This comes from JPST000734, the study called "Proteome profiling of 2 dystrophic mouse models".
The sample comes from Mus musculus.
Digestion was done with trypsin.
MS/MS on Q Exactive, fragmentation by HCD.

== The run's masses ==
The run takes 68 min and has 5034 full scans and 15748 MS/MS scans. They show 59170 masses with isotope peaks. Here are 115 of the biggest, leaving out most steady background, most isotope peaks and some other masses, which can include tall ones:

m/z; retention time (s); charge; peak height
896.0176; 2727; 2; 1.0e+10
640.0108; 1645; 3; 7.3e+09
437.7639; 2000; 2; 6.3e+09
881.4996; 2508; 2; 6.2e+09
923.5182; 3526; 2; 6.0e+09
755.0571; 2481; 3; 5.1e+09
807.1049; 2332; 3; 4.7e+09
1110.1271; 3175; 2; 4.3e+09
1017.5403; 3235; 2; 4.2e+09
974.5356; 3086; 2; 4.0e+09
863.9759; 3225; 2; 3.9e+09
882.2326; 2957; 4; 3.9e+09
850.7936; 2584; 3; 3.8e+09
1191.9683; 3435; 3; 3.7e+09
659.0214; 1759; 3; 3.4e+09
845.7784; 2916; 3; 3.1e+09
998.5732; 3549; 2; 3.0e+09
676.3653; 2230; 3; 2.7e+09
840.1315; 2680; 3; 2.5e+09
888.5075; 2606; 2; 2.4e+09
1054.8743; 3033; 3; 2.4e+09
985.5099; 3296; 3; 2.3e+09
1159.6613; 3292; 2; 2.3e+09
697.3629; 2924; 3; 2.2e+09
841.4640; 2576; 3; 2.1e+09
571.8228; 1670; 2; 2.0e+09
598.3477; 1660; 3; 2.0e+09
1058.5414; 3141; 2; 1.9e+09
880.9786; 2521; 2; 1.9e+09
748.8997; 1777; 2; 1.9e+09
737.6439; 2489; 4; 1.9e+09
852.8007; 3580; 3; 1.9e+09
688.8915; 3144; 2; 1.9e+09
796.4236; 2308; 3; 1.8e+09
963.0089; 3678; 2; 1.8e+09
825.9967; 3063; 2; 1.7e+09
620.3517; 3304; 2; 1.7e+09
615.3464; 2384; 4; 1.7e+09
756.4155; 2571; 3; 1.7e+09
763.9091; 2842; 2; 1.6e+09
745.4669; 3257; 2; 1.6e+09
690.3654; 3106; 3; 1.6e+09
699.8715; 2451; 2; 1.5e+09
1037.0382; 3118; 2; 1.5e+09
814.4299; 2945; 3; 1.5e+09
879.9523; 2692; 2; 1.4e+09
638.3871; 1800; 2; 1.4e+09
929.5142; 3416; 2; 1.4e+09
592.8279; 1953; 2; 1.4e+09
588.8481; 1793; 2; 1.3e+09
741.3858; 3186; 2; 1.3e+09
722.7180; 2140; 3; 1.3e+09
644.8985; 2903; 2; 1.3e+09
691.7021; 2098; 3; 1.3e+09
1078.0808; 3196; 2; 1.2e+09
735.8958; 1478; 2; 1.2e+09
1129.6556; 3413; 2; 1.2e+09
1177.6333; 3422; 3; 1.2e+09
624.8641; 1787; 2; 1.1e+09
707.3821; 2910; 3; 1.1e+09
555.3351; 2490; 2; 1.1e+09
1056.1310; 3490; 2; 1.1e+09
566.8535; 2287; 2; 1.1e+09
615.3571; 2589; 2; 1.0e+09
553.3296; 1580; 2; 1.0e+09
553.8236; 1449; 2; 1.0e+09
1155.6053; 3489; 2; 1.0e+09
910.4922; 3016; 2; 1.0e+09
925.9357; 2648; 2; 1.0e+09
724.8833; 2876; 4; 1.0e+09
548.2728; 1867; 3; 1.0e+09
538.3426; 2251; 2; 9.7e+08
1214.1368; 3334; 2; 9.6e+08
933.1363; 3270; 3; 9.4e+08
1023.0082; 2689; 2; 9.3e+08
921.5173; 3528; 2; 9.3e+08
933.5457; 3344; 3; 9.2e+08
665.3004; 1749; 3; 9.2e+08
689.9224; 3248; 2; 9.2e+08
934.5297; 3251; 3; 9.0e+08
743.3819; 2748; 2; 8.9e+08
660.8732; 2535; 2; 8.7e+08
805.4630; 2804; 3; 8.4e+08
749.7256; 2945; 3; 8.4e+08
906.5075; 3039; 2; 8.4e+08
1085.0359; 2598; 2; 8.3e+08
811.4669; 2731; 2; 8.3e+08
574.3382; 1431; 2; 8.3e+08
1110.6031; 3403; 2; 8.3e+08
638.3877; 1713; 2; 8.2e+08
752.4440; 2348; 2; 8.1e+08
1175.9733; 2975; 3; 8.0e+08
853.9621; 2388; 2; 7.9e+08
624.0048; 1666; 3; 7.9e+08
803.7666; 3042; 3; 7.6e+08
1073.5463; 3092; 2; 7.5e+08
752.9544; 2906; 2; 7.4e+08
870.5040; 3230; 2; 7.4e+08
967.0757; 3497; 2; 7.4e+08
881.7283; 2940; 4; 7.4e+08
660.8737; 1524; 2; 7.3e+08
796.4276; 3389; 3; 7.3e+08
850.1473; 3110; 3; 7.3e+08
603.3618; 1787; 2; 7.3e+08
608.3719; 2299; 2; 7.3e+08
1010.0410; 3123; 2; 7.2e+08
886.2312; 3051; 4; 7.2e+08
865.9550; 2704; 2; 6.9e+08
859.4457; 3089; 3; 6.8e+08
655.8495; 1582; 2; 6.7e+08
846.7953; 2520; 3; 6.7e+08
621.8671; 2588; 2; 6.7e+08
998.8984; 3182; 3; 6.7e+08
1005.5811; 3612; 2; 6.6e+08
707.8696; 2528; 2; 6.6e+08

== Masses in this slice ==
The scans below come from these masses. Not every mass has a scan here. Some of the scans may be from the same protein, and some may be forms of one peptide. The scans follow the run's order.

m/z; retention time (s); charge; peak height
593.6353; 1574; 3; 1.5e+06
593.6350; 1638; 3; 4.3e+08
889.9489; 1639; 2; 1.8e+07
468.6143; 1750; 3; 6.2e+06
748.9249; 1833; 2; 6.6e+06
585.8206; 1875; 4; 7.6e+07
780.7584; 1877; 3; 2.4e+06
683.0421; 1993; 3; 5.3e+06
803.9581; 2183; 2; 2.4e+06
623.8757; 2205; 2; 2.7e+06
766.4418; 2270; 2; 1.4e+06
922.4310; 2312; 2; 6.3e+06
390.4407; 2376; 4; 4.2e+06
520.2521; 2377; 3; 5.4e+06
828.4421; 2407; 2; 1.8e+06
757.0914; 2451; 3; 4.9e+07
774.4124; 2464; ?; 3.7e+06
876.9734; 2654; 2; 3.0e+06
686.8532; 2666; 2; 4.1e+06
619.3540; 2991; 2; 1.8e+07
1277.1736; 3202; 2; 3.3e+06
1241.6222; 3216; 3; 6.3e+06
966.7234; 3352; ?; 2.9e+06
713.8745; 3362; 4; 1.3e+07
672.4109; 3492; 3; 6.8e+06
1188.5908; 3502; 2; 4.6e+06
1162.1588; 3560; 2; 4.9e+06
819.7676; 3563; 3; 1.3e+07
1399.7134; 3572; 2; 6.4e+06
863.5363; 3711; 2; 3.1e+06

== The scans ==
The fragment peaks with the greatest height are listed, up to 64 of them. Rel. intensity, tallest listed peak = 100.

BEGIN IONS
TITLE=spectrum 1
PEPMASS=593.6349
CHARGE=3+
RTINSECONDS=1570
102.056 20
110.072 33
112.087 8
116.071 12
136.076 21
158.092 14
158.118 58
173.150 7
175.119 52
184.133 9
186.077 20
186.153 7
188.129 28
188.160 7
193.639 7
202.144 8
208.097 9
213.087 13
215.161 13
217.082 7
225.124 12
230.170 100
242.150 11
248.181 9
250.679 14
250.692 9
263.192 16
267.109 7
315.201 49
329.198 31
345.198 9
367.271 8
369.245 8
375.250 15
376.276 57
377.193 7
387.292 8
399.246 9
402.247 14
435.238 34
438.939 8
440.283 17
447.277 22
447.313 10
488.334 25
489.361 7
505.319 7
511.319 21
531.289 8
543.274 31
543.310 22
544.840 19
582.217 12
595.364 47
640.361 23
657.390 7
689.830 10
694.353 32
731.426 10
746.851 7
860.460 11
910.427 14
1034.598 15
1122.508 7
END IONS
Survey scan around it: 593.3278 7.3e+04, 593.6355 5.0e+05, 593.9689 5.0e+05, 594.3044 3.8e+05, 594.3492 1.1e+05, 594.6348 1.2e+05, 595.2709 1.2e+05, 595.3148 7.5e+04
Possible identities: {"(tmt)-RAAEPDTDYENLR": 0.99}
Protein: Ryanodine receptor 1 (Ryr1, E9PZQ0)
Interpreted peaks:
* 175.12 = y1
* 402.25 = y3
* 531.29 = y4
* 694.35 = y5
* 910.43 = y7
* 1122.51 = y9
* 193.64 = b1++
* 657.39 = b4
* 329.20 = b4++
* 435.24 = b6++
* 543.27 = b8++
* 158.09 = y1-NH3
* 440.28 = b2-NH3
* 511.32 = b3-NH3
* 640.36 = b4-NH3
* 102.06 = Imm-E
* 112.09 = Imm-R-NH3
* 136.08 = Imm-Y
* 230.17 = intact tag

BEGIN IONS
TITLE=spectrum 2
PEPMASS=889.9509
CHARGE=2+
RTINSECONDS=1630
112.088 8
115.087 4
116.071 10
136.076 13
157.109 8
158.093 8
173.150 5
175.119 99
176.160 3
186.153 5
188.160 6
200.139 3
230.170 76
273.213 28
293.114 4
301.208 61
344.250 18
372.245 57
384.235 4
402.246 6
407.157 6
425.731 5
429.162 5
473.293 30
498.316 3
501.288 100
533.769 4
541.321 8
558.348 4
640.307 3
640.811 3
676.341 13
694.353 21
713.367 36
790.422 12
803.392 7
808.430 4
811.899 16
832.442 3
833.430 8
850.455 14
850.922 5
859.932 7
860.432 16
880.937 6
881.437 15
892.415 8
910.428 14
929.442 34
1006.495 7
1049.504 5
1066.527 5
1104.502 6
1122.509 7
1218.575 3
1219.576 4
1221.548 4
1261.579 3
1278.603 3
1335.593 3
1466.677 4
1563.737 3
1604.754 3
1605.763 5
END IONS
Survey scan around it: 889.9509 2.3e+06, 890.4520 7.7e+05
Possible identities: {"(tmt)-AAEPDTDYENLRR": 0.99}
Protein: Ryanodine receptor 1 (Ryr1, E9PZQ0)
Interpreted peaks:
* 175.12 = y1
* 558.35 = y4
* 850.46 = y6
* 425.73 = y6++
* 1066.53 = y8
* 533.77 = y8++
* 1278.60 = y10
* 301.21 = b1
* 372.25 = b2
* 501.29 = b3
* 713.37 = b5
* 929.44 = b7
* 1221.55 = b9
* 1335.59 = b10
* 157.11 = y1-H2O
* 158.09 = y1-NH3
* 541.32 = y4-NH3
* 832.44 = y6-H2O
* 833.43 = y6-NH3
* 1049.50 = y8-NH3
* 1261.58 = y10-NH3
* 273.21 = a1
* 344.25 = a2
* 473.29 = a3
* 880.94 = precursor-H2O++
* 881.44 = precursor-NH3++
* 293.11 = internal-YE
* 384.24 = internal-NLR
* 407.16 = internal-YEN
* 429.16 = internal-PDTD
* 112.09 = Imm-R-NH3
* 136.08 = Imm-Y
* 230.17 = intact tag

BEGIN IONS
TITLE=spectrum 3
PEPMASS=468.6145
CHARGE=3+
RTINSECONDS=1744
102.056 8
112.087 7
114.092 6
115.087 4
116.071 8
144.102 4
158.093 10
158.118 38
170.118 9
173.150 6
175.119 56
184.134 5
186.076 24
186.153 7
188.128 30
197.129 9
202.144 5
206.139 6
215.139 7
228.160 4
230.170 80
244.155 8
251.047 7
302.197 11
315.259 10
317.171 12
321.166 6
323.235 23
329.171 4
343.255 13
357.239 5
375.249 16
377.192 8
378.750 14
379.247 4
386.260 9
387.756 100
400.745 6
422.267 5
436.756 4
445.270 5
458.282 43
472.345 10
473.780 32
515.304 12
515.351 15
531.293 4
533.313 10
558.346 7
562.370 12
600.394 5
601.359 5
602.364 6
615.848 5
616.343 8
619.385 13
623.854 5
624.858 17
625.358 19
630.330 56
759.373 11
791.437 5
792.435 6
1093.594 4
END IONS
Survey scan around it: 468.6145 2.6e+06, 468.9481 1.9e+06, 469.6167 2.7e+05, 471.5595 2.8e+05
Possible identities: {"(tmt)-LDGN(deam)EIK(tmt)R": 0.99}
Protein: Fibromodulin (Fmod, P50608)
Interpreted peaks:
* 175.12 = y1
* 323.24 = y3++
* 387.76 = y4++
* 445.27 = y5++
* 473.78 = y6++
* 531.29 = y7++
* 343.26 = b1
* 458.28 = b2
* 515.30 = b3
* 630.33 = b4
* 759.37 = b5
* 158.09 = y1-NH3
* 515.35 = y2-NH3
* 378.75 = y4-H2O++
* 436.76 = y5-NH3++
* 315.26 = a1
* 600.39 = internal-EIK(tmt)
* 102.06 = Imm-E
* 112.09 = Imm-R-NH3
* 230.17 = intact tag

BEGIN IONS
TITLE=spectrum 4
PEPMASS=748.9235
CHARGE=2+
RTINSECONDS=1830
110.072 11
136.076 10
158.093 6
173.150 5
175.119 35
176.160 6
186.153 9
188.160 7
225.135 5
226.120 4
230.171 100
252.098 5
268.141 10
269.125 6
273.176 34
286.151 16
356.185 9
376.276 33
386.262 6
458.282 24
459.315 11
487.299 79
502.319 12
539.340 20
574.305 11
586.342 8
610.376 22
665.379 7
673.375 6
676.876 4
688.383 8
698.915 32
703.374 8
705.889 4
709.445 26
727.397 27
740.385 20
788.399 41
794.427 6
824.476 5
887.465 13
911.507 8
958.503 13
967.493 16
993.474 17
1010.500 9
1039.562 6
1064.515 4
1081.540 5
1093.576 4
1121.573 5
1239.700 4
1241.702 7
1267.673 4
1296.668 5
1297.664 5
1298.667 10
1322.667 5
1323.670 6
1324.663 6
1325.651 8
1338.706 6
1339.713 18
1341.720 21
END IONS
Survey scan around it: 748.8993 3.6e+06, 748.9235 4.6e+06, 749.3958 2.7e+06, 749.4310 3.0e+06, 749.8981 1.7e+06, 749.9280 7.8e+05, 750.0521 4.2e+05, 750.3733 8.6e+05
Possible identities: {"(tmt)-K(succ)QSDVAYK(tmt)": 0.90}
Protein: Nebulin (Neb, A0A571BF58)
Interpreted peaks:
* 376.28 = y1
* 539.34 = y2
* 610.38 = y3
* 709.45 = y4
* 824.48 = y5
* 911.51 = y6
* 1039.56 = y7
* 458.28 = b1
* 586.34 = b2
* 673.38 = b3
* 788.40 = b4
* 887.47 = b5
* 958.50 = b6
* 1121.57 = b7
* 1093.58 = a7
* 136.08 = Imm-Y
* 230.17 = intact tag

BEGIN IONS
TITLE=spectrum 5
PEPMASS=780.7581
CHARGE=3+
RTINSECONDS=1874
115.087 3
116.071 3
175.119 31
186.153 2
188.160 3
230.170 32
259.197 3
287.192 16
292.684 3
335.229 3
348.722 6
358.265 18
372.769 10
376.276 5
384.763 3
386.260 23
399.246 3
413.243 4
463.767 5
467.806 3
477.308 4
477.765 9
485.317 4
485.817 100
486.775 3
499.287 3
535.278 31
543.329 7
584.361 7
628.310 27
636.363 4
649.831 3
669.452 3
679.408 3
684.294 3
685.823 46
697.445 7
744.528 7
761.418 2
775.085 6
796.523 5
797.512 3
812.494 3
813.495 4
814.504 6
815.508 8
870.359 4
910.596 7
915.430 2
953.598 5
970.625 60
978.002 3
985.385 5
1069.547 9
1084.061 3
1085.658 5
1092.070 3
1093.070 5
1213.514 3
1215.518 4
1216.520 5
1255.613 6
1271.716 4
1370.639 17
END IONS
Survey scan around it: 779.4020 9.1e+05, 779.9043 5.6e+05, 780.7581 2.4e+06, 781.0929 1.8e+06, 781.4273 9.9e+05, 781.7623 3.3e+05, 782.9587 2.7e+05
Possible identities: {"(tmt)-GVPGREEDADDPEK(tmt)IVR": 0.99}
Protein: Ryanodine receptor 1 (Ryr1, E9PZQ0)
Interpreted peaks:
* 175.12 = y1
* 744.53 = y4
* 372.77 = y4++
* 970.63 = y6
* 485.82 = y6++
* 1085.66 = y7
* 543.33 = y7++
* 1271.72 = y9
* 636.36 = y9++
* 978.00 = y15++
* 287.19 = b1
* 386.26 = b2
* 348.72 = b5++
* 413.24 = b6++
* 477.77 = b7++
* 1069.55 = b8
* 535.28 = b8++
* 1255.61 = b10
* 628.31 = b10++
* 1370.64 = b11
* 685.82 = b11++
* 953.60 = y6-NH3
* 477.31 = y6-NH3++
* 679.41 = b5-NH3
* 259.20 = a1
* 358.27 = a2
* 775.09 = precursor-NH3+++
* 584.36 = internal-PEK(tmt)
* 684.29 = internal-PGREED
* 697.45 = internal-PEK(tmt)I
* 230.17 = intact tag

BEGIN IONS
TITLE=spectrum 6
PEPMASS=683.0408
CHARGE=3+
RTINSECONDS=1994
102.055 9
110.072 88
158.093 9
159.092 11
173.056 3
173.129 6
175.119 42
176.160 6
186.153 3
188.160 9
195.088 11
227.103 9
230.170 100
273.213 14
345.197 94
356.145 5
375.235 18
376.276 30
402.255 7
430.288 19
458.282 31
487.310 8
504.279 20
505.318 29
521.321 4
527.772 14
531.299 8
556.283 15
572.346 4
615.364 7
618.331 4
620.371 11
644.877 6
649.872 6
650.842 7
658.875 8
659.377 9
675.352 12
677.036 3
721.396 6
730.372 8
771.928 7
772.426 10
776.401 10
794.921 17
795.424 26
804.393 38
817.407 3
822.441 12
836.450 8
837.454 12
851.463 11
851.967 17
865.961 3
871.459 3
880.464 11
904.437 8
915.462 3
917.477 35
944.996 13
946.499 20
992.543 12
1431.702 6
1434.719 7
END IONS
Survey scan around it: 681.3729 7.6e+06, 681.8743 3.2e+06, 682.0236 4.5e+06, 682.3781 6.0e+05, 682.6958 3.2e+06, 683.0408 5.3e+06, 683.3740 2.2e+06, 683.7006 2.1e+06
Possible identities: {"(tmt)-DIPEK(tmt)TSSPEESIR picked at isotope +1": 0.90}
Protein: Talin-2 (Tln2, Q71LX4)
Interpreted peaks:
* 175.12 = y1
* 375.24 = y3
* 504.28 = y4
* 730.37 = y6
* 817.41 = y7
* 904.44 = y8
* 794.92 = y12++
* 851.46 = y13++
* 345.20 = b1
* 458.28 = b2
* 521.32 = b5++
* 615.36 = b7++
* 658.88 = b8++
* 771.93 = b10++
* 836.45 = b11++
* 158.09 = y1-NH3
* 649.87 = b8-H2O++
* 871.46 = b12-NH3++
* 430.29 = a2
* 677.04 = precursor-NH3+++
* 356.15 = internal-PEE
* 102.06 = Imm-E
* 230.17 = intact tag
* 659.38 = b8++ iso1
* 772.43 = b10++ iso1
* 795.42 = y12++ iso1
* 851.97 = y13++ iso1

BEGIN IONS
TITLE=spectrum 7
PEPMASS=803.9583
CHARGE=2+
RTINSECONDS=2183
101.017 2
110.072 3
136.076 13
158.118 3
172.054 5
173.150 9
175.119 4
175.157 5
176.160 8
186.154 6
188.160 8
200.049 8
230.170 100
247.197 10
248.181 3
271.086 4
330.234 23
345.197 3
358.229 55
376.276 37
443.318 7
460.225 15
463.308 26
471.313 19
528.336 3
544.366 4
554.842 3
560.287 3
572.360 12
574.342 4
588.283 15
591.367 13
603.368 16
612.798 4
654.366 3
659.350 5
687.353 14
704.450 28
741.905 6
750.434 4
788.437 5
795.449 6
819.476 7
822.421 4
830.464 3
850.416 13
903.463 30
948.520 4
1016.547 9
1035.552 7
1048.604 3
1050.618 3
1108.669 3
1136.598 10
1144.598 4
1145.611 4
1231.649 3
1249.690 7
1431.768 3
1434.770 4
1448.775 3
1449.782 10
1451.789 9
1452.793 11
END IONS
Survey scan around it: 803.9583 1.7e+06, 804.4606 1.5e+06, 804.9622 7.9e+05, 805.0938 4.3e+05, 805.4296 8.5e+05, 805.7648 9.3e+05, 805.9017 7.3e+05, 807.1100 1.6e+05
Possible identities: {"(tmt)-QLTSEN(deam)LQSK(tmt)": 0.99}
Protein: Electron transfer flavoprotein-ubiquinone oxidoreductase, mitochondrial (Etfdh, Q921G7)
Interpreted peaks:
* 376.28 = y1
* 463.31 = y2
* 591.37 = y3
* 704.45 = y4
* 819.48 = y5
* 948.52 = y6
* 1035.55 = y7
* 1136.60 = y8
* 1249.69 = y9
* 358.23 = b1
* 471.31 = b2
* 572.36 = b3
* 788.44 = b5
* 903.46 = b6
* 1016.55 = b7
* 1144.60 = b8
* 574.34 = y3-NH3
* 560.29 = y8-NH3++
* 330.23 = a1
* 443.32 = a2
* 544.37 = a3
* 795.45 = precursor-NH3++
* 230.17 = intact tag
* 1145.61 = b8 iso1

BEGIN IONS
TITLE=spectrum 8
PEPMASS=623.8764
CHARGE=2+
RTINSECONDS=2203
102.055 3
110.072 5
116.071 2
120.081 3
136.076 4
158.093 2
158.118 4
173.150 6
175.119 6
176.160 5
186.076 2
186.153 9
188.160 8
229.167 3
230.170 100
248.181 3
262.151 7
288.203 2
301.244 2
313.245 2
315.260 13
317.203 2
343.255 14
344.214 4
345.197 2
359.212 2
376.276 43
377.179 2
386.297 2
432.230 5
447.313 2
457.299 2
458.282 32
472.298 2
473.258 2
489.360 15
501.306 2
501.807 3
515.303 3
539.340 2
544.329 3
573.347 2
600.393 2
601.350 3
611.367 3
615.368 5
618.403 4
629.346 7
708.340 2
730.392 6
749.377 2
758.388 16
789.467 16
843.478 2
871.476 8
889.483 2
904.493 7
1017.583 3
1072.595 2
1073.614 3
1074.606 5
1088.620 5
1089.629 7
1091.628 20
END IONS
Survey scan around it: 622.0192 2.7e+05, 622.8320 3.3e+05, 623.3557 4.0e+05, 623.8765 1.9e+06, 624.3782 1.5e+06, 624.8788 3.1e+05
Compared with scan 3, this peptide measures about 157.08 Da lighter. The peaks in common include scan 3's b1, b2 and b3.
Possible identities: {"(tmt)-LDGNEIK(tmt)": 0.99}
Protein: Fibromodulin (Fmod, P50608) (or a close relative)
Interpreted peaks:
* 376.28 = y1
* 489.36 = y2
* 618.40 = y3
* 789.47 = y5
* 904.49 = y6
* 343.26 = b1
* 458.28 = b2
* 515.30 = b3
* 629.35 = b4
* 758.39 = b5
* 871.48 = b6
* 600.39 = y3-H2O
* 315.26 = a1
* 601.35 = a4
* 730.39 = a5
* 843.48 = a6
* 102.06 = Imm-E
* 230.17 = intact tag

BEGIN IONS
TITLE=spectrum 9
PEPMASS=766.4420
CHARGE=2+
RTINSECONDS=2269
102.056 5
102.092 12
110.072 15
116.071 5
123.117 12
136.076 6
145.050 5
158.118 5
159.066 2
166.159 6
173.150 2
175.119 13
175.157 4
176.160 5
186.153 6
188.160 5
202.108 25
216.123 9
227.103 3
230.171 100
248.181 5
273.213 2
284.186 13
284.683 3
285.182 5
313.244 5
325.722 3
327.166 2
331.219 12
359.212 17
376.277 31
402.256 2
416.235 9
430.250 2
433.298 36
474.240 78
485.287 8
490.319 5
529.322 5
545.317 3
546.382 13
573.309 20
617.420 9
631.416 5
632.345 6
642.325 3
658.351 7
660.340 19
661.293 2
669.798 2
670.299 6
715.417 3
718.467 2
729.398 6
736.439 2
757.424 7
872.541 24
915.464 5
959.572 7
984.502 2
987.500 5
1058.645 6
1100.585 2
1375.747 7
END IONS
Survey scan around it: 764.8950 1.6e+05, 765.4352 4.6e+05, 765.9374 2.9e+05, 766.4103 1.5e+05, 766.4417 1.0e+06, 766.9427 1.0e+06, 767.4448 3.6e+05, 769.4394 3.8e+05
Possible identities: {"(tmt)-EDVSPGTAIGK(tmt)": 0.99}
Protein: Nebulin (Neb, A0A571BF58)
Interpreted peaks:
* 376.28 = y1
* 433.30 = y2
* 546.38 = y3
* 617.42 = y4
* 718.47 = y5
* 872.54 = y7
* 959.57 = y8
* 1058.65 = y9
* 359.21 = b1
* 474.24 = b2
* 573.31 = b3
* 660.34 = b4
* 915.46 = b7
* 642.33 = b4-H2O
* 331.22 = a1
* 545.32 = a3
* 632.35 = a4
* 327.17 = internal-PGTA
* 102.06 = Imm-E
* 230.17 = intact tag

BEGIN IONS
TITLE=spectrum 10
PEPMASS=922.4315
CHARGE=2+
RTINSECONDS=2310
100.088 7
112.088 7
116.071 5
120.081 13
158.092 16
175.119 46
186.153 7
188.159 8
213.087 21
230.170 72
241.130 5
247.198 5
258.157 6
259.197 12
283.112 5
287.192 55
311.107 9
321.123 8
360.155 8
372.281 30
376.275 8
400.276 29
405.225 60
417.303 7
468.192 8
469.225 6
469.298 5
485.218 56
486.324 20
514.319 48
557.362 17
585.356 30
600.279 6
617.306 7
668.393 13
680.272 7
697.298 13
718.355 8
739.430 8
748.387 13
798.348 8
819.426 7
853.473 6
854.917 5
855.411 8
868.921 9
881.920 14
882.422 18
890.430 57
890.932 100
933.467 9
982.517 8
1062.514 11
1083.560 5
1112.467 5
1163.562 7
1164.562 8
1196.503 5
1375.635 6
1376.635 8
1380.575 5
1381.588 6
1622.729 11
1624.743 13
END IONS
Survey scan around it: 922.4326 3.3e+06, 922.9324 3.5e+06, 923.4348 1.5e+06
Possible identities: {"(tmt)-GLNAM(diox)ANETPDFM(ox)R": 0.90}
Protein: Nebulin (Neb, A0A571BF58)
Interpreted peaks:
* 175.12 = y1
* 469.23 = y3
* 287.19 = b1
* 400.28 = b2
* 514.32 = b3
* 585.36 = b4
* 748.39 = b5
* 819.43 = b6
* 933.47 = b7
* 1062.51 = b8
* 1163.56 = b9
* 1375.64 = b11
* 158.09 = y1-NH3
* 258.16 = y2-CH4SO
* 405.23 = y3-CH4SO
* 617.31 = y5-CH4SO
* 718.36 = y6-CH4SO
* 259.20 = a1
* 372.28 = a2
* 486.32 = a3
* 557.36 = a4
* 890.43 = precursor-CH4SO++
* 360.16 = internal-PDF
* 112.09 = Imm-R-NH3
* 120.08 = Imm-F
* 230.17 = intact tag
* 890.93 = precursor-CH4SO++ iso1
* 1164.56 = b9 iso1
* 1376.64 = b11 iso1

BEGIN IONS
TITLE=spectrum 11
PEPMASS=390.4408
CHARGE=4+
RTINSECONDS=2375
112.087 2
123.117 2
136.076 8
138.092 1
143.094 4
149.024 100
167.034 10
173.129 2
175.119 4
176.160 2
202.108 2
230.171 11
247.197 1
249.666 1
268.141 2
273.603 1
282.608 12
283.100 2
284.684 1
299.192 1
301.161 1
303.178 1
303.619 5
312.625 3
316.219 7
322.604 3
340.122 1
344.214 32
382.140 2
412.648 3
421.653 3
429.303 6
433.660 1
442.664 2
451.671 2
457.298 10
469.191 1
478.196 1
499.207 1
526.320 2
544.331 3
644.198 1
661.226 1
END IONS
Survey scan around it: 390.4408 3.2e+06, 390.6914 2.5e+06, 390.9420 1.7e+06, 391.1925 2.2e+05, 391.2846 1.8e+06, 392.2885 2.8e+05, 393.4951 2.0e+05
Possible identities: {"(tmt)-NLSIYDGPEQR with a calcium ion in place of two protons (+37.947 Da) (unlocalised)": 0.90}
Protein: Electron transfer flavoprotein-ubiquinone oxidoreductase, mitochondrial (Etfdh, Q921G7)
Interpreted peaks:
* 175.12 = y1
* 303.18 = y2
* 312.63 = y5++
* 451.67 = y7++
* 344.21 = b1
* 457.30 = b2
* 544.33 = b3
* 303.62 = y5-H2O++
* 442.66 = y7-H2O++
* 499.21 = y8-H2O++
* 526.32 = b3-H2O
* 316.22 = a1
* 429.30 = a2
* 112.09 = Imm-R-NH3
* 136.08 = Imm-Y
* 230.17 = intact tag

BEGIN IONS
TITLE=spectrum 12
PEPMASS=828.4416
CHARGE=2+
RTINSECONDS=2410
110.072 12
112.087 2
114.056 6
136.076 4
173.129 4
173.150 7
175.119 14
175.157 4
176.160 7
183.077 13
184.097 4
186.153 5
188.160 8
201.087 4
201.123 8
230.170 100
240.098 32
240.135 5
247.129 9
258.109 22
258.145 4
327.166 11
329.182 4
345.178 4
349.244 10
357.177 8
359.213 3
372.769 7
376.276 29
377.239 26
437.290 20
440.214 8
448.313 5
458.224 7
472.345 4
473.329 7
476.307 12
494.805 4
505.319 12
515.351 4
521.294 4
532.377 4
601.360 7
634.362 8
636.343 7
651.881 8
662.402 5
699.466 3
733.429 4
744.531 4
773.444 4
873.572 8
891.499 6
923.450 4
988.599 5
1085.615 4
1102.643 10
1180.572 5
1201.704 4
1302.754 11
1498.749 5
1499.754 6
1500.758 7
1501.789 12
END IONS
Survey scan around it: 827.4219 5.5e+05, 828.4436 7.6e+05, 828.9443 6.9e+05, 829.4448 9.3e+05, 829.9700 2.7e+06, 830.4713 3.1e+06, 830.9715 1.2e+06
Possible identities: {"(tmt)-FVC(cam)EGTVEEK(tmt)": 0.99}
Protein: Transcription termination factor 2 (Ttf2, Q5NC05)
Interpreted peaks:
* 376.28 = y1
* 505.32 = y2
* 634.36 = y3
* 733.43 = y4
* 891.50 = y6
* 1180.57 = y8
* 377.24 = b1
* 476.31 = b2
* 636.34 = b3
* 923.45 = b6
* 349.24 = a1
* 448.31 = a2
* 240.14 = internal-GTV-H2O
* 258.15 = internal-GTV
* 230.17 = intact tag

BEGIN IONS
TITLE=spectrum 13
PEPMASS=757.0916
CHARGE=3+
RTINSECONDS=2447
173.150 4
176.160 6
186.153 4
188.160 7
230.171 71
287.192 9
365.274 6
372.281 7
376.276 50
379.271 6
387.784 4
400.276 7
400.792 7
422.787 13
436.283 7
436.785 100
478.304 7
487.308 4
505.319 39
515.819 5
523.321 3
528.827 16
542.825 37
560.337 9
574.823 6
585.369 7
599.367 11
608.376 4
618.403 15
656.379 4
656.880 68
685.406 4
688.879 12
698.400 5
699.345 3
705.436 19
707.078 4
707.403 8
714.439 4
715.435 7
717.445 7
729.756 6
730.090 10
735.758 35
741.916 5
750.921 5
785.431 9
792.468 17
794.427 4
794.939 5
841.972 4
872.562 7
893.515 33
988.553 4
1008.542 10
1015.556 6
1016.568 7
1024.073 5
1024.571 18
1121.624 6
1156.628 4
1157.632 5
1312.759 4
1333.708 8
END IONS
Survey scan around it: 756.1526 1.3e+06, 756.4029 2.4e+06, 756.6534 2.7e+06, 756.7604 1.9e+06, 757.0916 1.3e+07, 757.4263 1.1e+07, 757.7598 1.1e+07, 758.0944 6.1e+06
Possible identities: {"(tmt)-GLK(tmt)DM(ox)ELDTSSIEK(tmt)": 0.99}
Protein: Ryanodine receptor 1 (Ryr1, E9PZQ0)
Interpreted peaks:
* 376.28 = y1
* 505.32 = y2
* 618.40 = y3
* 705.44 = y4
* 792.47 = y5
* 893.52 = y6
* 1008.54 = y7
* 1121.62 = y8
* 287.19 = b1
* 400.28 = b2
* 379.27 = b3++
* 872.56 = b4
* 436.79 = b4++
* 574.82 = b6++
* 688.88 = b8++
* 487.31 = y2-H2O
* 1333.71 = y10-CH4SO
* 1312.76 = b8-CH4SO
* 372.28 = a2
* 735.76 = precursor-CH4SO+++
* 230.17 = intact tag

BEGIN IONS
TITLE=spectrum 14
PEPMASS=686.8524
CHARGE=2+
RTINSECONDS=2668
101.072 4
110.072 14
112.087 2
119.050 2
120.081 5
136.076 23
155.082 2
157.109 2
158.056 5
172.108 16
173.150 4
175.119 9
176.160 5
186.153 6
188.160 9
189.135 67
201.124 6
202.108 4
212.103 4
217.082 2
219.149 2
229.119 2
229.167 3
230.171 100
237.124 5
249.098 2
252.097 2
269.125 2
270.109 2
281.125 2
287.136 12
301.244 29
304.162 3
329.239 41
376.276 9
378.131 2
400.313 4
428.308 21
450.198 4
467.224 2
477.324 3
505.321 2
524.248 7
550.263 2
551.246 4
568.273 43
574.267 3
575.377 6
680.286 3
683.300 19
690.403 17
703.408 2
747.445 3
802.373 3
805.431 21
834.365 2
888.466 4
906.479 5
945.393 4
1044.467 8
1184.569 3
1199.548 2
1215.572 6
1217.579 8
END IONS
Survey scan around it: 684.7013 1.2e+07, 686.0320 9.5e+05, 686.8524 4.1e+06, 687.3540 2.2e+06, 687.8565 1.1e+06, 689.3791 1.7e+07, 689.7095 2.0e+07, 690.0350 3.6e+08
Possible identities: {"(tmt)-VVFDDTYDR(me)": 0.90}
Protein: Carbonic anhydrase 3 (Ca3, P16015)
Interpreted peaks:
* 189.14 = y1
* 304.16 = y2
* 467.22 = y3
* 568.27 = y4
* 683.30 = y5
* 945.39 = y7
* 1044.47 = y8
* 329.24 = b1
* 428.31 = b2
* 575.38 = b3
* 690.40 = b4
* 805.43 = b5
* 906.48 = b6
* 1184.57 = b8
* 172.11 = y1-NH3
* 287.14 = y2-NH3
* 450.20 = y3-NH3
* 550.26 = y4-H2O
* 551.25 = y4-NH3
* 888.47 = b6-H2O
* 301.24 = a1
* 400.31 = a2
* 217.08 = internal-DT
* 378.13 = internal-FDD
* 120.08 = Imm-F
* 136.08 = Imm-Y
* 230.17 = intact tag

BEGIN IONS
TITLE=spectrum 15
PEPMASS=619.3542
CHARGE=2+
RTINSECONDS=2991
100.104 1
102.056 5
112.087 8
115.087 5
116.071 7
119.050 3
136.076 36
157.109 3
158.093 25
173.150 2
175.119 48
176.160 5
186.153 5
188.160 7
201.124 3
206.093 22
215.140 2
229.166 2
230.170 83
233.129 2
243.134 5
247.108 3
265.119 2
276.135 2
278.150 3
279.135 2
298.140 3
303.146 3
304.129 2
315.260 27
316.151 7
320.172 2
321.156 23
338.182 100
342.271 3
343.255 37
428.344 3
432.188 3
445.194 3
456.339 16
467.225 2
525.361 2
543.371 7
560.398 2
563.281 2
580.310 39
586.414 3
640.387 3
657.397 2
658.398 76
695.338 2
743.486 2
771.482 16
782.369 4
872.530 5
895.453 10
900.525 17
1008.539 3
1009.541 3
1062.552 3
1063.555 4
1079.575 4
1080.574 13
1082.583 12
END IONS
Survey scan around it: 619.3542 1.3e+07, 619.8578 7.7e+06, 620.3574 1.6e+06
Possible identities: {"(tmt)-ILSDLEYR": 0.99}
Protein: Nebulin (Neb, A0A571BF58)
Interpreted peaks:
* 175.12 = y1
* 338.18 = y2
* 467.23 = y3
* 580.31 = y4
* 695.34 = y5
* 782.37 = y6
* 895.45 = y7
* 343.26 = b1
* 456.34 = b2
* 543.37 = b3
* 658.40 = b4
* 771.48 = b5
* 900.53 = b6
* 157.11 = y1-H2O
* 158.09 = y1-NH3
* 320.17 = y2-H2O
* 321.16 = y2-NH3
* 563.28 = y4-NH3
* 525.36 = b3-H2O
* 640.39 = b4-H2O
* 315.26 = a1
* 428.34 = a2
* 743.49 = a5
* 872.53 = a6
* 201.12 = internal-LS
* 215.14 = internal-LE-CO
* 243.13 = internal-LE
* 298.14 = internal-LSD-H2O
* 316.15 = internal-LSD
* 445.19 = internal-SDLE
* 102.06 = Imm-E
* 112.09 = Imm-R-NH3
* 136.08 = Imm-Y
* 230.17 = intact tag

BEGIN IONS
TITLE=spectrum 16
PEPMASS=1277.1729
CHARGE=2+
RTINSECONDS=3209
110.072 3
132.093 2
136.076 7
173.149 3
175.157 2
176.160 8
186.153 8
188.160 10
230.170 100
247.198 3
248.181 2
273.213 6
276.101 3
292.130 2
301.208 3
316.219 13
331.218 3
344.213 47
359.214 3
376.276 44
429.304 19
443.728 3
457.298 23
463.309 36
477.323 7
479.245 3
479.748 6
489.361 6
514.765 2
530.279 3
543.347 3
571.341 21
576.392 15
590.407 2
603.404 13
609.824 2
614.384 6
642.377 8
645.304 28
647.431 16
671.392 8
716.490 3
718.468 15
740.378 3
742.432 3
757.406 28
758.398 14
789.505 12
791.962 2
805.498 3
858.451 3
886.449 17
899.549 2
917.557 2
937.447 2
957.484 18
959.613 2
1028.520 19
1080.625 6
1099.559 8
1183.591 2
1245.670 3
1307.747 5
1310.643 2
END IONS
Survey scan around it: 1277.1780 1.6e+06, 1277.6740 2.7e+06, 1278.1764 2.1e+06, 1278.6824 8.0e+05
Possible identities: {"(tmt)-NINADEAAAM(ox)GAVYQAAALSK(tmt)": 0.99}
Protein: Hypoxia up-regulated protein 1 (Hyou1, Q9JKR6)
Interpreted peaks:
* 376.28 = y1
* 463.31 = y2
* 576.39 = y3
* 647.43 = y4
* 718.47 = y5
* 789.51 = y6
* 917.56 = y7
* 1080.63 = y8
* 1307.75 = y11
* 344.21 = b1
* 457.30 = b2
* 571.34 = b3
* 642.38 = b4
* 757.41 = b5
* 886.45 = b6
* 957.48 = b7
* 1028.52 = b8
* 1099.56 = b9
* 899.55 = y7-H2O
* 740.38 = b5-NH3
* 316.22 = a1
* 429.30 = a2
* 543.35 = a3
* 614.38 = a4
* 858.45 = a6
* 276.10 = internal-AM(ox)G
* 292.13 = internal-YQ
* 136.08 = Imm-Y
* 230.17 = intact tag

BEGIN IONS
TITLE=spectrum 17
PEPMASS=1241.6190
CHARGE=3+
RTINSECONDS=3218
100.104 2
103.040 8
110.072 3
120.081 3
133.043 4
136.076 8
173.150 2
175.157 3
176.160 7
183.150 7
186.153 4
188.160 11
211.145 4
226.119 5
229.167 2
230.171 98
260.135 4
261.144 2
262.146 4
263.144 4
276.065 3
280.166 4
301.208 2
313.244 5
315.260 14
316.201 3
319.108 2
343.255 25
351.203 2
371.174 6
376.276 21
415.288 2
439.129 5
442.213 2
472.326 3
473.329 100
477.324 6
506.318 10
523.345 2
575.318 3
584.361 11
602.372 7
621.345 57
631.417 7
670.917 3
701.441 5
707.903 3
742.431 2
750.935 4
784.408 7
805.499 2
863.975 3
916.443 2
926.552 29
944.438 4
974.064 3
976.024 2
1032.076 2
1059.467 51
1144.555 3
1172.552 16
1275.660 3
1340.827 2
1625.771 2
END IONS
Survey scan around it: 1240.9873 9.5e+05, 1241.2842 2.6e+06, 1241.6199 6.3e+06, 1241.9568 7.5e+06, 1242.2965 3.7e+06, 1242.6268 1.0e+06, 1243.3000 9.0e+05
Possible identities: {"(tmt)-LYDYC(cam)DIPLC(cam)ASASSFEC(cam)GK(tmt)PQVEPK(tmt) picked at isotope +1": 0.90}
Protein: Plasminogen (Plg, P20918)
Interpreted peaks:
* 376.28 = y1
* 473.33 = y2
* 602.37 = y3
* 701.44 = y4
* 926.55 = y6
* 1340.83 = y8
* 670.92 = y8++
* 750.94 = y9++
* 976.02 = y13++
* 1275.66 = y19++
* 343.26 = b1
* 506.32 = b2
* 621.35 = b3
* 784.41 = b4
* 944.44 = b5
* 1059.47 = b6
* 1172.55 = b7
* 584.36 = y3-H2O
* 315.26 = a1
* 916.44 = a5
* 1144.56 = a7
* 183.15 = internal-IP-CO
* 211.15 = internal-IP
* 226.12 = internal-PQ
* 276.07 = internal-C(cam)D
* 319.11 = internal-C(cam)AS
* 371.17 = internal-PLC(cam)
* 415.29 = internal-GK(tmt)
* 439.13 = internal-DYC(cam)
* 442.21 = internal-PLC(cam)A
* 575.32 = internal-C(cam)GK(tmt)
* 120.08 = Imm-F
* 133.04 = Imm-C(cam)
* 136.08 = Imm-Y
* 230.17 = intact tag

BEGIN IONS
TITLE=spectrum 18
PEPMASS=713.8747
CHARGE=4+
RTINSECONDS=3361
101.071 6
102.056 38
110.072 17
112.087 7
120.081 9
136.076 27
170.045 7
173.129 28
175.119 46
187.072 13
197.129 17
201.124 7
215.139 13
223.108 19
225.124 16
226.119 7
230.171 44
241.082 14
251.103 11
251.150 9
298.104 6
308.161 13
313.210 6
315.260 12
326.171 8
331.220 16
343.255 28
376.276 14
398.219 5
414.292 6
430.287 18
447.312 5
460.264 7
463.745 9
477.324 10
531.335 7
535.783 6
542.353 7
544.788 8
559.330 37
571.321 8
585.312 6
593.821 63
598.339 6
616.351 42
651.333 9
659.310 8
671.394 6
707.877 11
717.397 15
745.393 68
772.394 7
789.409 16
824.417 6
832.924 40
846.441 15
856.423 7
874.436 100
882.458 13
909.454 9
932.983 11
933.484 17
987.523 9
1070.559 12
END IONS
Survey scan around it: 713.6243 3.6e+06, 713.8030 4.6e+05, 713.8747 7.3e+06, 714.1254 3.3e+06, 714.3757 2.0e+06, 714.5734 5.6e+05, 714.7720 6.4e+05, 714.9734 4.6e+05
Possible identities: {"(tmt)-ISEGEELTVSYIDFLHLSEERR picked at isotope +1": 0.99}
Protein: Histone-lysine N-methyltransferase Smyd1 (Smyd1, P97443)
Interpreted peaks:
* 175.12 = y1
* 331.22 = y2
* 460.26 = y3
* 226.12 = y5+++
* 463.75 = y7++
* 593.82 = y9++
* 651.33 = y10++
* 707.88 = y11++
* 832.92 = y13++
* 882.46 = y14++
* 932.98 = y15++
* 343.26 = b1
* 430.29 = b2
* 559.33 = b3
* 616.35 = b4
* 745.39 = b5
* 874.44 = b6
* 987.52 = b7
* 313.21 = y2-H2O
* 659.31 = y5-NH3
* 772.39 = y6-NH3
* 909.45 = y7-NH3
* 585.31 = y9-NH3++
* 824.42 = y13-NH3++
* 598.34 = b4-H2O
* 856.42 = b6-H2O
* 1070.56 = b8-H2O
* 315.26 = a1
* 531.34 = a3
* 717.40 = a5
* 846.44 = a6
* 173.13 = internal-TV-CO
* 187.07 = internal-EG
* 197.13 = internal-LT-H2O
* 201.12 = internal-TV
* 215.14 = internal-LT
* 223.11 = internal-SY-CO
* 251.10 = internal-SY
* 251.15 = internal-LH
* 398.22 = internal-FLH
* 102.06 = Imm-E
* 110.07 = Imm-H
* 112.09 = Imm-R-NH3
* 120.08 = Imm-F
* 136.08 = Imm-Y
* 230.17 = intact tag
* 933.48 = y15++ iso1

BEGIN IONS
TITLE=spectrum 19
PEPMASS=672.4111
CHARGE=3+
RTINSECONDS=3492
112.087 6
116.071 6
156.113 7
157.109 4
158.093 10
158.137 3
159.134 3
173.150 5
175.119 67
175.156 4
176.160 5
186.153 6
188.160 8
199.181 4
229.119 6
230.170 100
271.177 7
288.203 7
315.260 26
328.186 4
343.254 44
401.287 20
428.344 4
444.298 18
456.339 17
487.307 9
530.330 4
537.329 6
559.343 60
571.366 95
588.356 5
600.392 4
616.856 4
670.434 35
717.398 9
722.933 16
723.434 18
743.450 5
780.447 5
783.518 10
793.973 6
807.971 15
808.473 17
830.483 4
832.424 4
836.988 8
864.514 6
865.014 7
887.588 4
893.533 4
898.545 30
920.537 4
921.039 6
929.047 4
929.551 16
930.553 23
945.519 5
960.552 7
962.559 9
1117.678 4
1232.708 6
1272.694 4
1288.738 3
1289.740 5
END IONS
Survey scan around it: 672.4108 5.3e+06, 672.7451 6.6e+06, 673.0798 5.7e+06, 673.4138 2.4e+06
Possible identities: {"(tmt)-LLDVLDTEK(tmt)ELLR": 0.99}
Protein: Coiled-coil domain-containing protein 91 (Ccdc91, Q9D8L5)
Interpreted peaks:
* 175.12 = y1
* 288.20 = y2
* 401.29 = y3
* 530.33 = y4
* 887.59 = y5
* 444.30 = y5++
* 1117.68 = y7
* 559.34 = y7++
* 1232.71 = y8
* 616.86 = y8++
* 722.93 = y10++
* 780.45 = y11++
* 836.99 = y12++
* 343.25 = b1
* 456.34 = b2
* 571.37 = b3
* 670.43 = b4
* 783.52 = b5
* 898.55 = b6
* 743.45 = b9++
* 807.97 = b10++
* 864.51 = b11++
* 157.11 = y1-H2O
* 158.09 = y1-NH3
* 271.18 = y2-NH3
* 315.26 = a1
* 428.34 = a2
* 229.12 = internal-LD
* 328.19 = internal-LDV
* 487.31 = internal-EK(tmt)
* 588.36 = internal-TEK(tmt)
* 600.39 = internal-K(tmt)EL
* 717.40 = internal-TEK(tmt)E
* 112.09 = Imm-R-NH3
* 230.17 = intact tag
* 723.43 = y10++ iso1
* 808.47 = b10++ iso1
* 865.01 = b11++ iso1

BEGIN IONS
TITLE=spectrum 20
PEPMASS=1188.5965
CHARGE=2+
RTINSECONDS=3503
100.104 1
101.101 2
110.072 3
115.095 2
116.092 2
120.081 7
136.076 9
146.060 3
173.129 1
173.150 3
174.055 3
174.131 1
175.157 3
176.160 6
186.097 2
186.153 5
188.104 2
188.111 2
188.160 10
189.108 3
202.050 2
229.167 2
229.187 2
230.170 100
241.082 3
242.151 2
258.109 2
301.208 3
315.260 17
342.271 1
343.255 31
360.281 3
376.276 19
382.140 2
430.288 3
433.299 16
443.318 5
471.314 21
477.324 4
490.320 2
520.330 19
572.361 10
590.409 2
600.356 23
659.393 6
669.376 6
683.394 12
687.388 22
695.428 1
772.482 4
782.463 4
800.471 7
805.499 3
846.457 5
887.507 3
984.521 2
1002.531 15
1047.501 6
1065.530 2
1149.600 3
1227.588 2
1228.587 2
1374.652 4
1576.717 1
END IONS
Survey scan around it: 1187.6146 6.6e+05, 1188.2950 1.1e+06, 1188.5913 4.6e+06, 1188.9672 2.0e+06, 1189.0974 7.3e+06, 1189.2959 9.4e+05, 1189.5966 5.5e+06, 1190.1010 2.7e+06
Possible identities: {"(tmt)-LQESISDFYW(diox)YYSGK(tmt)": 0.90}
Protein: Ryanodine receptor 1 (Ryr1, E9PZQ0) (or a close relative)
Interpreted peaks:
* 376.28 = y1
* 433.30 = y2
* 520.33 = y3
* 683.39 = y4
* 846.46 = y5
* 1227.59 = y7
* 1374.65 = y8
* 1576.72 = y10
* 343.26 = b1
* 471.31 = b2
* 600.36 = b3
* 687.39 = b4
* 800.47 = b5
* 887.51 = b6
* 1002.53 = b7
* 1149.60 = b8
* 1047.50 = y6-NH3
* 669.38 = b4-H2O
* 782.46 = b5-H2O
* 984.52 = b7-H2O
* 315.26 = a1
* 443.32 = a2
* 572.36 = a3
* 659.39 = a4
* 772.48 = a5
* 258.11 = internal-QE
* 382.14 = internal-YW(diox)
* 120.08 = Imm-F
* 136.08 = Imm-Y
* 230.17 = intact tag
* 1228.59 = y7 iso1

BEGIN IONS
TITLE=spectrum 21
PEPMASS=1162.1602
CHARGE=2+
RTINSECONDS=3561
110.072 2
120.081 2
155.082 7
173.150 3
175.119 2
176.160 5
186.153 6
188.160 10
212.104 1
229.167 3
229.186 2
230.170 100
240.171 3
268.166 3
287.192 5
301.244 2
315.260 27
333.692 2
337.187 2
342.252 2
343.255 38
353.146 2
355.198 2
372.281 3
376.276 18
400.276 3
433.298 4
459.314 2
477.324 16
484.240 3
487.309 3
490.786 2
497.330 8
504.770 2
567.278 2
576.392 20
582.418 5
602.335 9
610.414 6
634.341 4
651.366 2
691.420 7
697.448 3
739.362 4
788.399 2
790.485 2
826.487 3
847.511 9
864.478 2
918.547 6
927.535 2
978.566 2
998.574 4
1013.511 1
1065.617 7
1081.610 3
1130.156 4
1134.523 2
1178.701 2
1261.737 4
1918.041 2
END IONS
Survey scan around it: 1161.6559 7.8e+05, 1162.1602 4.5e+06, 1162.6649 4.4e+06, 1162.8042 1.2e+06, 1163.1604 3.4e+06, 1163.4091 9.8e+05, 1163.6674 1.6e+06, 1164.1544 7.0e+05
Possible identities: {"(tmt)-LPGISETAM(ox)IFAGVDVTK(tmt)": 0.99}
Protein: Succinate dehydrogenase [ubiquinone] flavoprotein subunit, mitochondrial (Sdha, Q8K2B3)
Interpreted peaks:
* 376.28 = y1
* 477.32 = y2
* 576.39 = y3
* 691.42 = y4
* 790.49 = y5
* 847.51 = y6
* 918.55 = y7
* 1065.62 = y8
* 1178.70 = y9
* 343.26 = b1
* 497.33 = b3
* 610.41 = b4
* 697.45 = b5
* 826.49 = b6
* 927.54 = b7
* 998.57 = b8
* 459.31 = y2-H2O
* 1261.74 = y10-CH4SO
* 1081.61 = b9-CH4SO
* 315.26 = a1
* 582.42 = a4
* 1130.16 = precursor-CH4SO++
* 155.08 = internal-PG
* 268.17 = internal-PGI
* 355.20 = internal-PGIS
* 484.24 = internal-PGISE
* 120.08 = Imm-F
* 230.17 = intact tag

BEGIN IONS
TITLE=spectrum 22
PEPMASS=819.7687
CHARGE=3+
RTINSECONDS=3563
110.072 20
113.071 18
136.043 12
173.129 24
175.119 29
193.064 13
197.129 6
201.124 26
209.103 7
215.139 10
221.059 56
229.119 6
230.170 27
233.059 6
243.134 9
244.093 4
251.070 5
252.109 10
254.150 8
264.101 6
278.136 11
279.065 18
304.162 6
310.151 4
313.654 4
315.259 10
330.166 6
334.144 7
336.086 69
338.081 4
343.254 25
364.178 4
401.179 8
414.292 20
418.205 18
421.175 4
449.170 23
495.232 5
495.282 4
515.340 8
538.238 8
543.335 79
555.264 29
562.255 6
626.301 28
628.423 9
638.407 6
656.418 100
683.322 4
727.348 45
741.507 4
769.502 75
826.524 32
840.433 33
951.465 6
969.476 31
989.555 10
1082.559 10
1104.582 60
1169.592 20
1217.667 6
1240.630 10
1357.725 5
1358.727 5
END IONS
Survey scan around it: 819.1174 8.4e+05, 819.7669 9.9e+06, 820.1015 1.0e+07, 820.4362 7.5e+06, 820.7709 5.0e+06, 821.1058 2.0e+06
Possible identities: {"(tmt)-IAELLGM(diox)DLASLEITAHNER": 0.90}
Protein: Ryanodine receptor 1 (Ryr1, E9PZQ0)
Interpreted peaks:
* 175.12 = y1
* 304.16 = y2
* 418.21 = y3
* 555.26 = y4
* 278.14 = y4++
* 626.30 = y5
* 313.65 = y5++
* 727.35 = y6
* 364.18 = y6++
* 840.43 = y7
* 969.48 = y8
* 1082.56 = y9
* 1169.59 = y10
* 1240.63 = y11
* 343.25 = b1
* 414.29 = b2
* 543.34 = b3
* 656.42 = b4
* 769.50 = b5
* 826.52 = b6
* 989.56 = b7
* 1104.58 = b8
* 1217.67 = b9
* 401.18 = y3-NH3
* 538.24 = y4-NH3
* 951.47 = y8-H2O
* 638.41 = b4-H2O
* 1357.73 = b11-H2O
* 315.26 = a1
* 515.34 = a3
* 628.42 = a4
* 741.51 = a5
* 173.13 = internal-SL-CO
* 193.06 = internal-GM(diox)-CO
* 197.13 = internal-IT-H2O
* 201.12 = internal-SL
* 209.10 = internal-AH
* 215.14 = internal-IT
* 221.06 = internal-GM(diox)
* 229.12 = internal-DL
* 243.13 = internal-EL
* 244.09 = internal-NE
* 251.07 = internal-M(diox)D-CO
* 252.11 = internal-HN
* 279.07 = internal-M(diox)D
* 310.15 = internal-TAH
* 330.17 = internal-SLE
* 334.14 = internal-LGM(diox)
* 336.09 = internal-GM(diox)D
* 449.17 = internal-LGM(diox)D
* 110.07 = Imm-H
* 230.17 = intact tag
* 1358.73 = b11-H2O iso1

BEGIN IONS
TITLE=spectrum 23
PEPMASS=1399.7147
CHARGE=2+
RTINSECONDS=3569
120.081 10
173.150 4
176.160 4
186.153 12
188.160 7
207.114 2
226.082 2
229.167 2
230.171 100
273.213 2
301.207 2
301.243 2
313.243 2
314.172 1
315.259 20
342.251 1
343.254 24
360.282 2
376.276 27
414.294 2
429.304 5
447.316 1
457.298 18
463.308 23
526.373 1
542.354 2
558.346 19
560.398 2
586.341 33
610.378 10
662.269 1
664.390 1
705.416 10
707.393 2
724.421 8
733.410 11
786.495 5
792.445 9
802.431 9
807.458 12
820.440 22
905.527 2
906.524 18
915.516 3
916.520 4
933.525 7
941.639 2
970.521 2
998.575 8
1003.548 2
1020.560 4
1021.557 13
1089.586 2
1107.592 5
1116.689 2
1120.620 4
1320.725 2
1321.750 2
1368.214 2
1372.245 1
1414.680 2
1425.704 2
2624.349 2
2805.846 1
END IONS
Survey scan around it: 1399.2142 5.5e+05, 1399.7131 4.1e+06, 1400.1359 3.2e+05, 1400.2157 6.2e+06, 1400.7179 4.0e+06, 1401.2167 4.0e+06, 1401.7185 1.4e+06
Possible identities: {"(tmt)-INEFSISSFC(cam)TVVDVM(ox)NFSK(tmt)": 0.99}
Protein: Fibromodulin (Fmod, P50608)
Interpreted peaks:
* 376.28 = y1
* 463.31 = y2
* 610.38 = y3
* 724.42 = y4
* 970.52 = y6
* 343.25 = b1
* 457.30 = b2
* 586.34 = b3
* 733.41 = b4
* 820.44 = b5
* 933.53 = b6
* 1020.56 = b7
* 1107.59 = b8
* 1414.68 = b10
* 707.39 = y4-NH3
* 807.46 = y5-CH4SO
* 906.52 = y6-CH4SO
* 1021.56 = y7-CH4SO
* 1120.62 = y8-CH4SO
* 802.43 = b5-H2O
* 915.52 = b6-H2O
* 1089.59 = b8-H2O
* 315.26 = a1
* 429.30 = a2
* 558.35 = a3
* 705.42 = a4
* 792.45 = a5
* 905.53 = a6
* 314.17 = internal-VVD
* 120.08 = Imm-F
* 230.17 = intact tag

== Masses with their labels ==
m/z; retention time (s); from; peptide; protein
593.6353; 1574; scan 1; (tmt)-RAAEPDTDYENLR; Ryr1
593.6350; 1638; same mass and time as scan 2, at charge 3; (tmt)-AAEPDTDYENLRR; Ryr1
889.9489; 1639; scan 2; (tmt)-AAEPDTDYENLRR; Ryr1
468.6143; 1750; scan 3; (tmt)-LDGN(deam)EIK(tmt)R; Fmod
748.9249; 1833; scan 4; (tmt)-K(succ)QSDVAYK(tmt); Neb
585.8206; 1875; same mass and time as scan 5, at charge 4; (tmt)-GVPGREEDADDPEK(tmt)IVR; Ryr1
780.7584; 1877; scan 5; (tmt)-GVPGREEDADDPEK(tmt)IVR; Ryr1
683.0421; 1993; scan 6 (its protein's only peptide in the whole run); (tmt)-DIPEK(tmt)TSSPEESIR picked at isotope +1; Tln2 (rests on one peptide)
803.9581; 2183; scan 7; (tmt)-QLTSEN(deam)LQSK(tmt); Etfdh
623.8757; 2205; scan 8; (tmt)-LDGNEIK(tmt); Fmod (or a close relative)
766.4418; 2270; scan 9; (tmt)-EDVSPGTAIGK(tmt); Neb
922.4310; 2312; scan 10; (tmt)-GLNAM(diox)ANETPDFM(ox)R; Neb
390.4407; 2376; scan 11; (tmt)-NLSIYDGPEQR plus a calcium ion in place of two protons (+37.947 Da), site not determined; Etfdh
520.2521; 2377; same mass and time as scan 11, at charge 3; (tmt)-NLSIYDGPEQR, carrying a calcium ion in place of two protons (+37.947 Da) at an undetermined site; Etfdh
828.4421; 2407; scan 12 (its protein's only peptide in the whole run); (tmt)-FVC(cam)EGTVEEK(tmt); Ttf2 (rests on one peptide)
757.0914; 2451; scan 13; (tmt)-GLK(tmt)DM(ox)ELDTSSIEK(tmt); Ryr1
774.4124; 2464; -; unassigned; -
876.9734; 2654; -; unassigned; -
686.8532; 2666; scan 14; (tmt)-VVFDDTYDR(me); Ca3
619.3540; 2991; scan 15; (tmt)-ILSDLEYR; Neb
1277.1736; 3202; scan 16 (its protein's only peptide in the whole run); (tmt)-NINADEAAAM(ox)GAVYQAAALSK(tmt); Hyou1 (rests on one peptide)
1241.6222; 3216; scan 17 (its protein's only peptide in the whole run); (tmt)-LYDYC(cam)DIPLC(cam)ASASSFEC(cam)GK(tmt)PQVEPK(tmt) picked at isotope +1; Plg (rests on one peptide)
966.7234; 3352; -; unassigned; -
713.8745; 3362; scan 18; (tmt)-ISEGEELTVSYIDFLHLSEERR picked at isotope +1; Smyd1
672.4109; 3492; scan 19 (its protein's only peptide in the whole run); (tmt)-LLDVLDTEK(tmt)ELLR; Ccdc91 (rests on one peptide)
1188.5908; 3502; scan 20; (tmt)-LQESISDFYW(diox)YYSGK(tmt); Ryr1 (or a close relative)
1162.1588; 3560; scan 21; (tmt)-LPGISETAM(ox)IFAGVDVTK(tmt); Sdha
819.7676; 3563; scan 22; (tmt)-IAELLGM(diox)DLASLEITAHNER; Ryr1
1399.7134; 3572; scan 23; (tmt)-INEFSISSFC(cam)TVVDVM(ox)NFSK(tmt); Fmod
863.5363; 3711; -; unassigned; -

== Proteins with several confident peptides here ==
- Scans 1, 2, 5, 13, 20 and 22: 6 peptides of Ryanodine receptor 1 (Ryr1, E9PZQ0). These scans cover residues 1325-1338, 2941-2954, 3579-3595, 3929-3943 and 4735-4754 of its 5035 residues. 1 of the peptides could also come from a close relative.
- Scans 3, 8 and 23: 3 peptides of Fibromodulin (Fmod, P50608). These scans cover residues 325-344 and 350-357 of its 376 residues. 1 of the peptides could also come from a close relative.
- Scans 4, 9, 10 and 15: 4 peptides of Nebulin (Neb, A0A571BF58). These scans cover residues 5286-5293, 6479-6486, 6782-6795 and 6915-6925 of its 7523 residues.
- Scans 7 and 11: 2 peptides of Electron transfer flavoprotein-ubiquinone oxidoreductase, mitochondrial (Etfdh, Q921G7). These scans cover residues 416-425 and 548-558 of its 616 residues.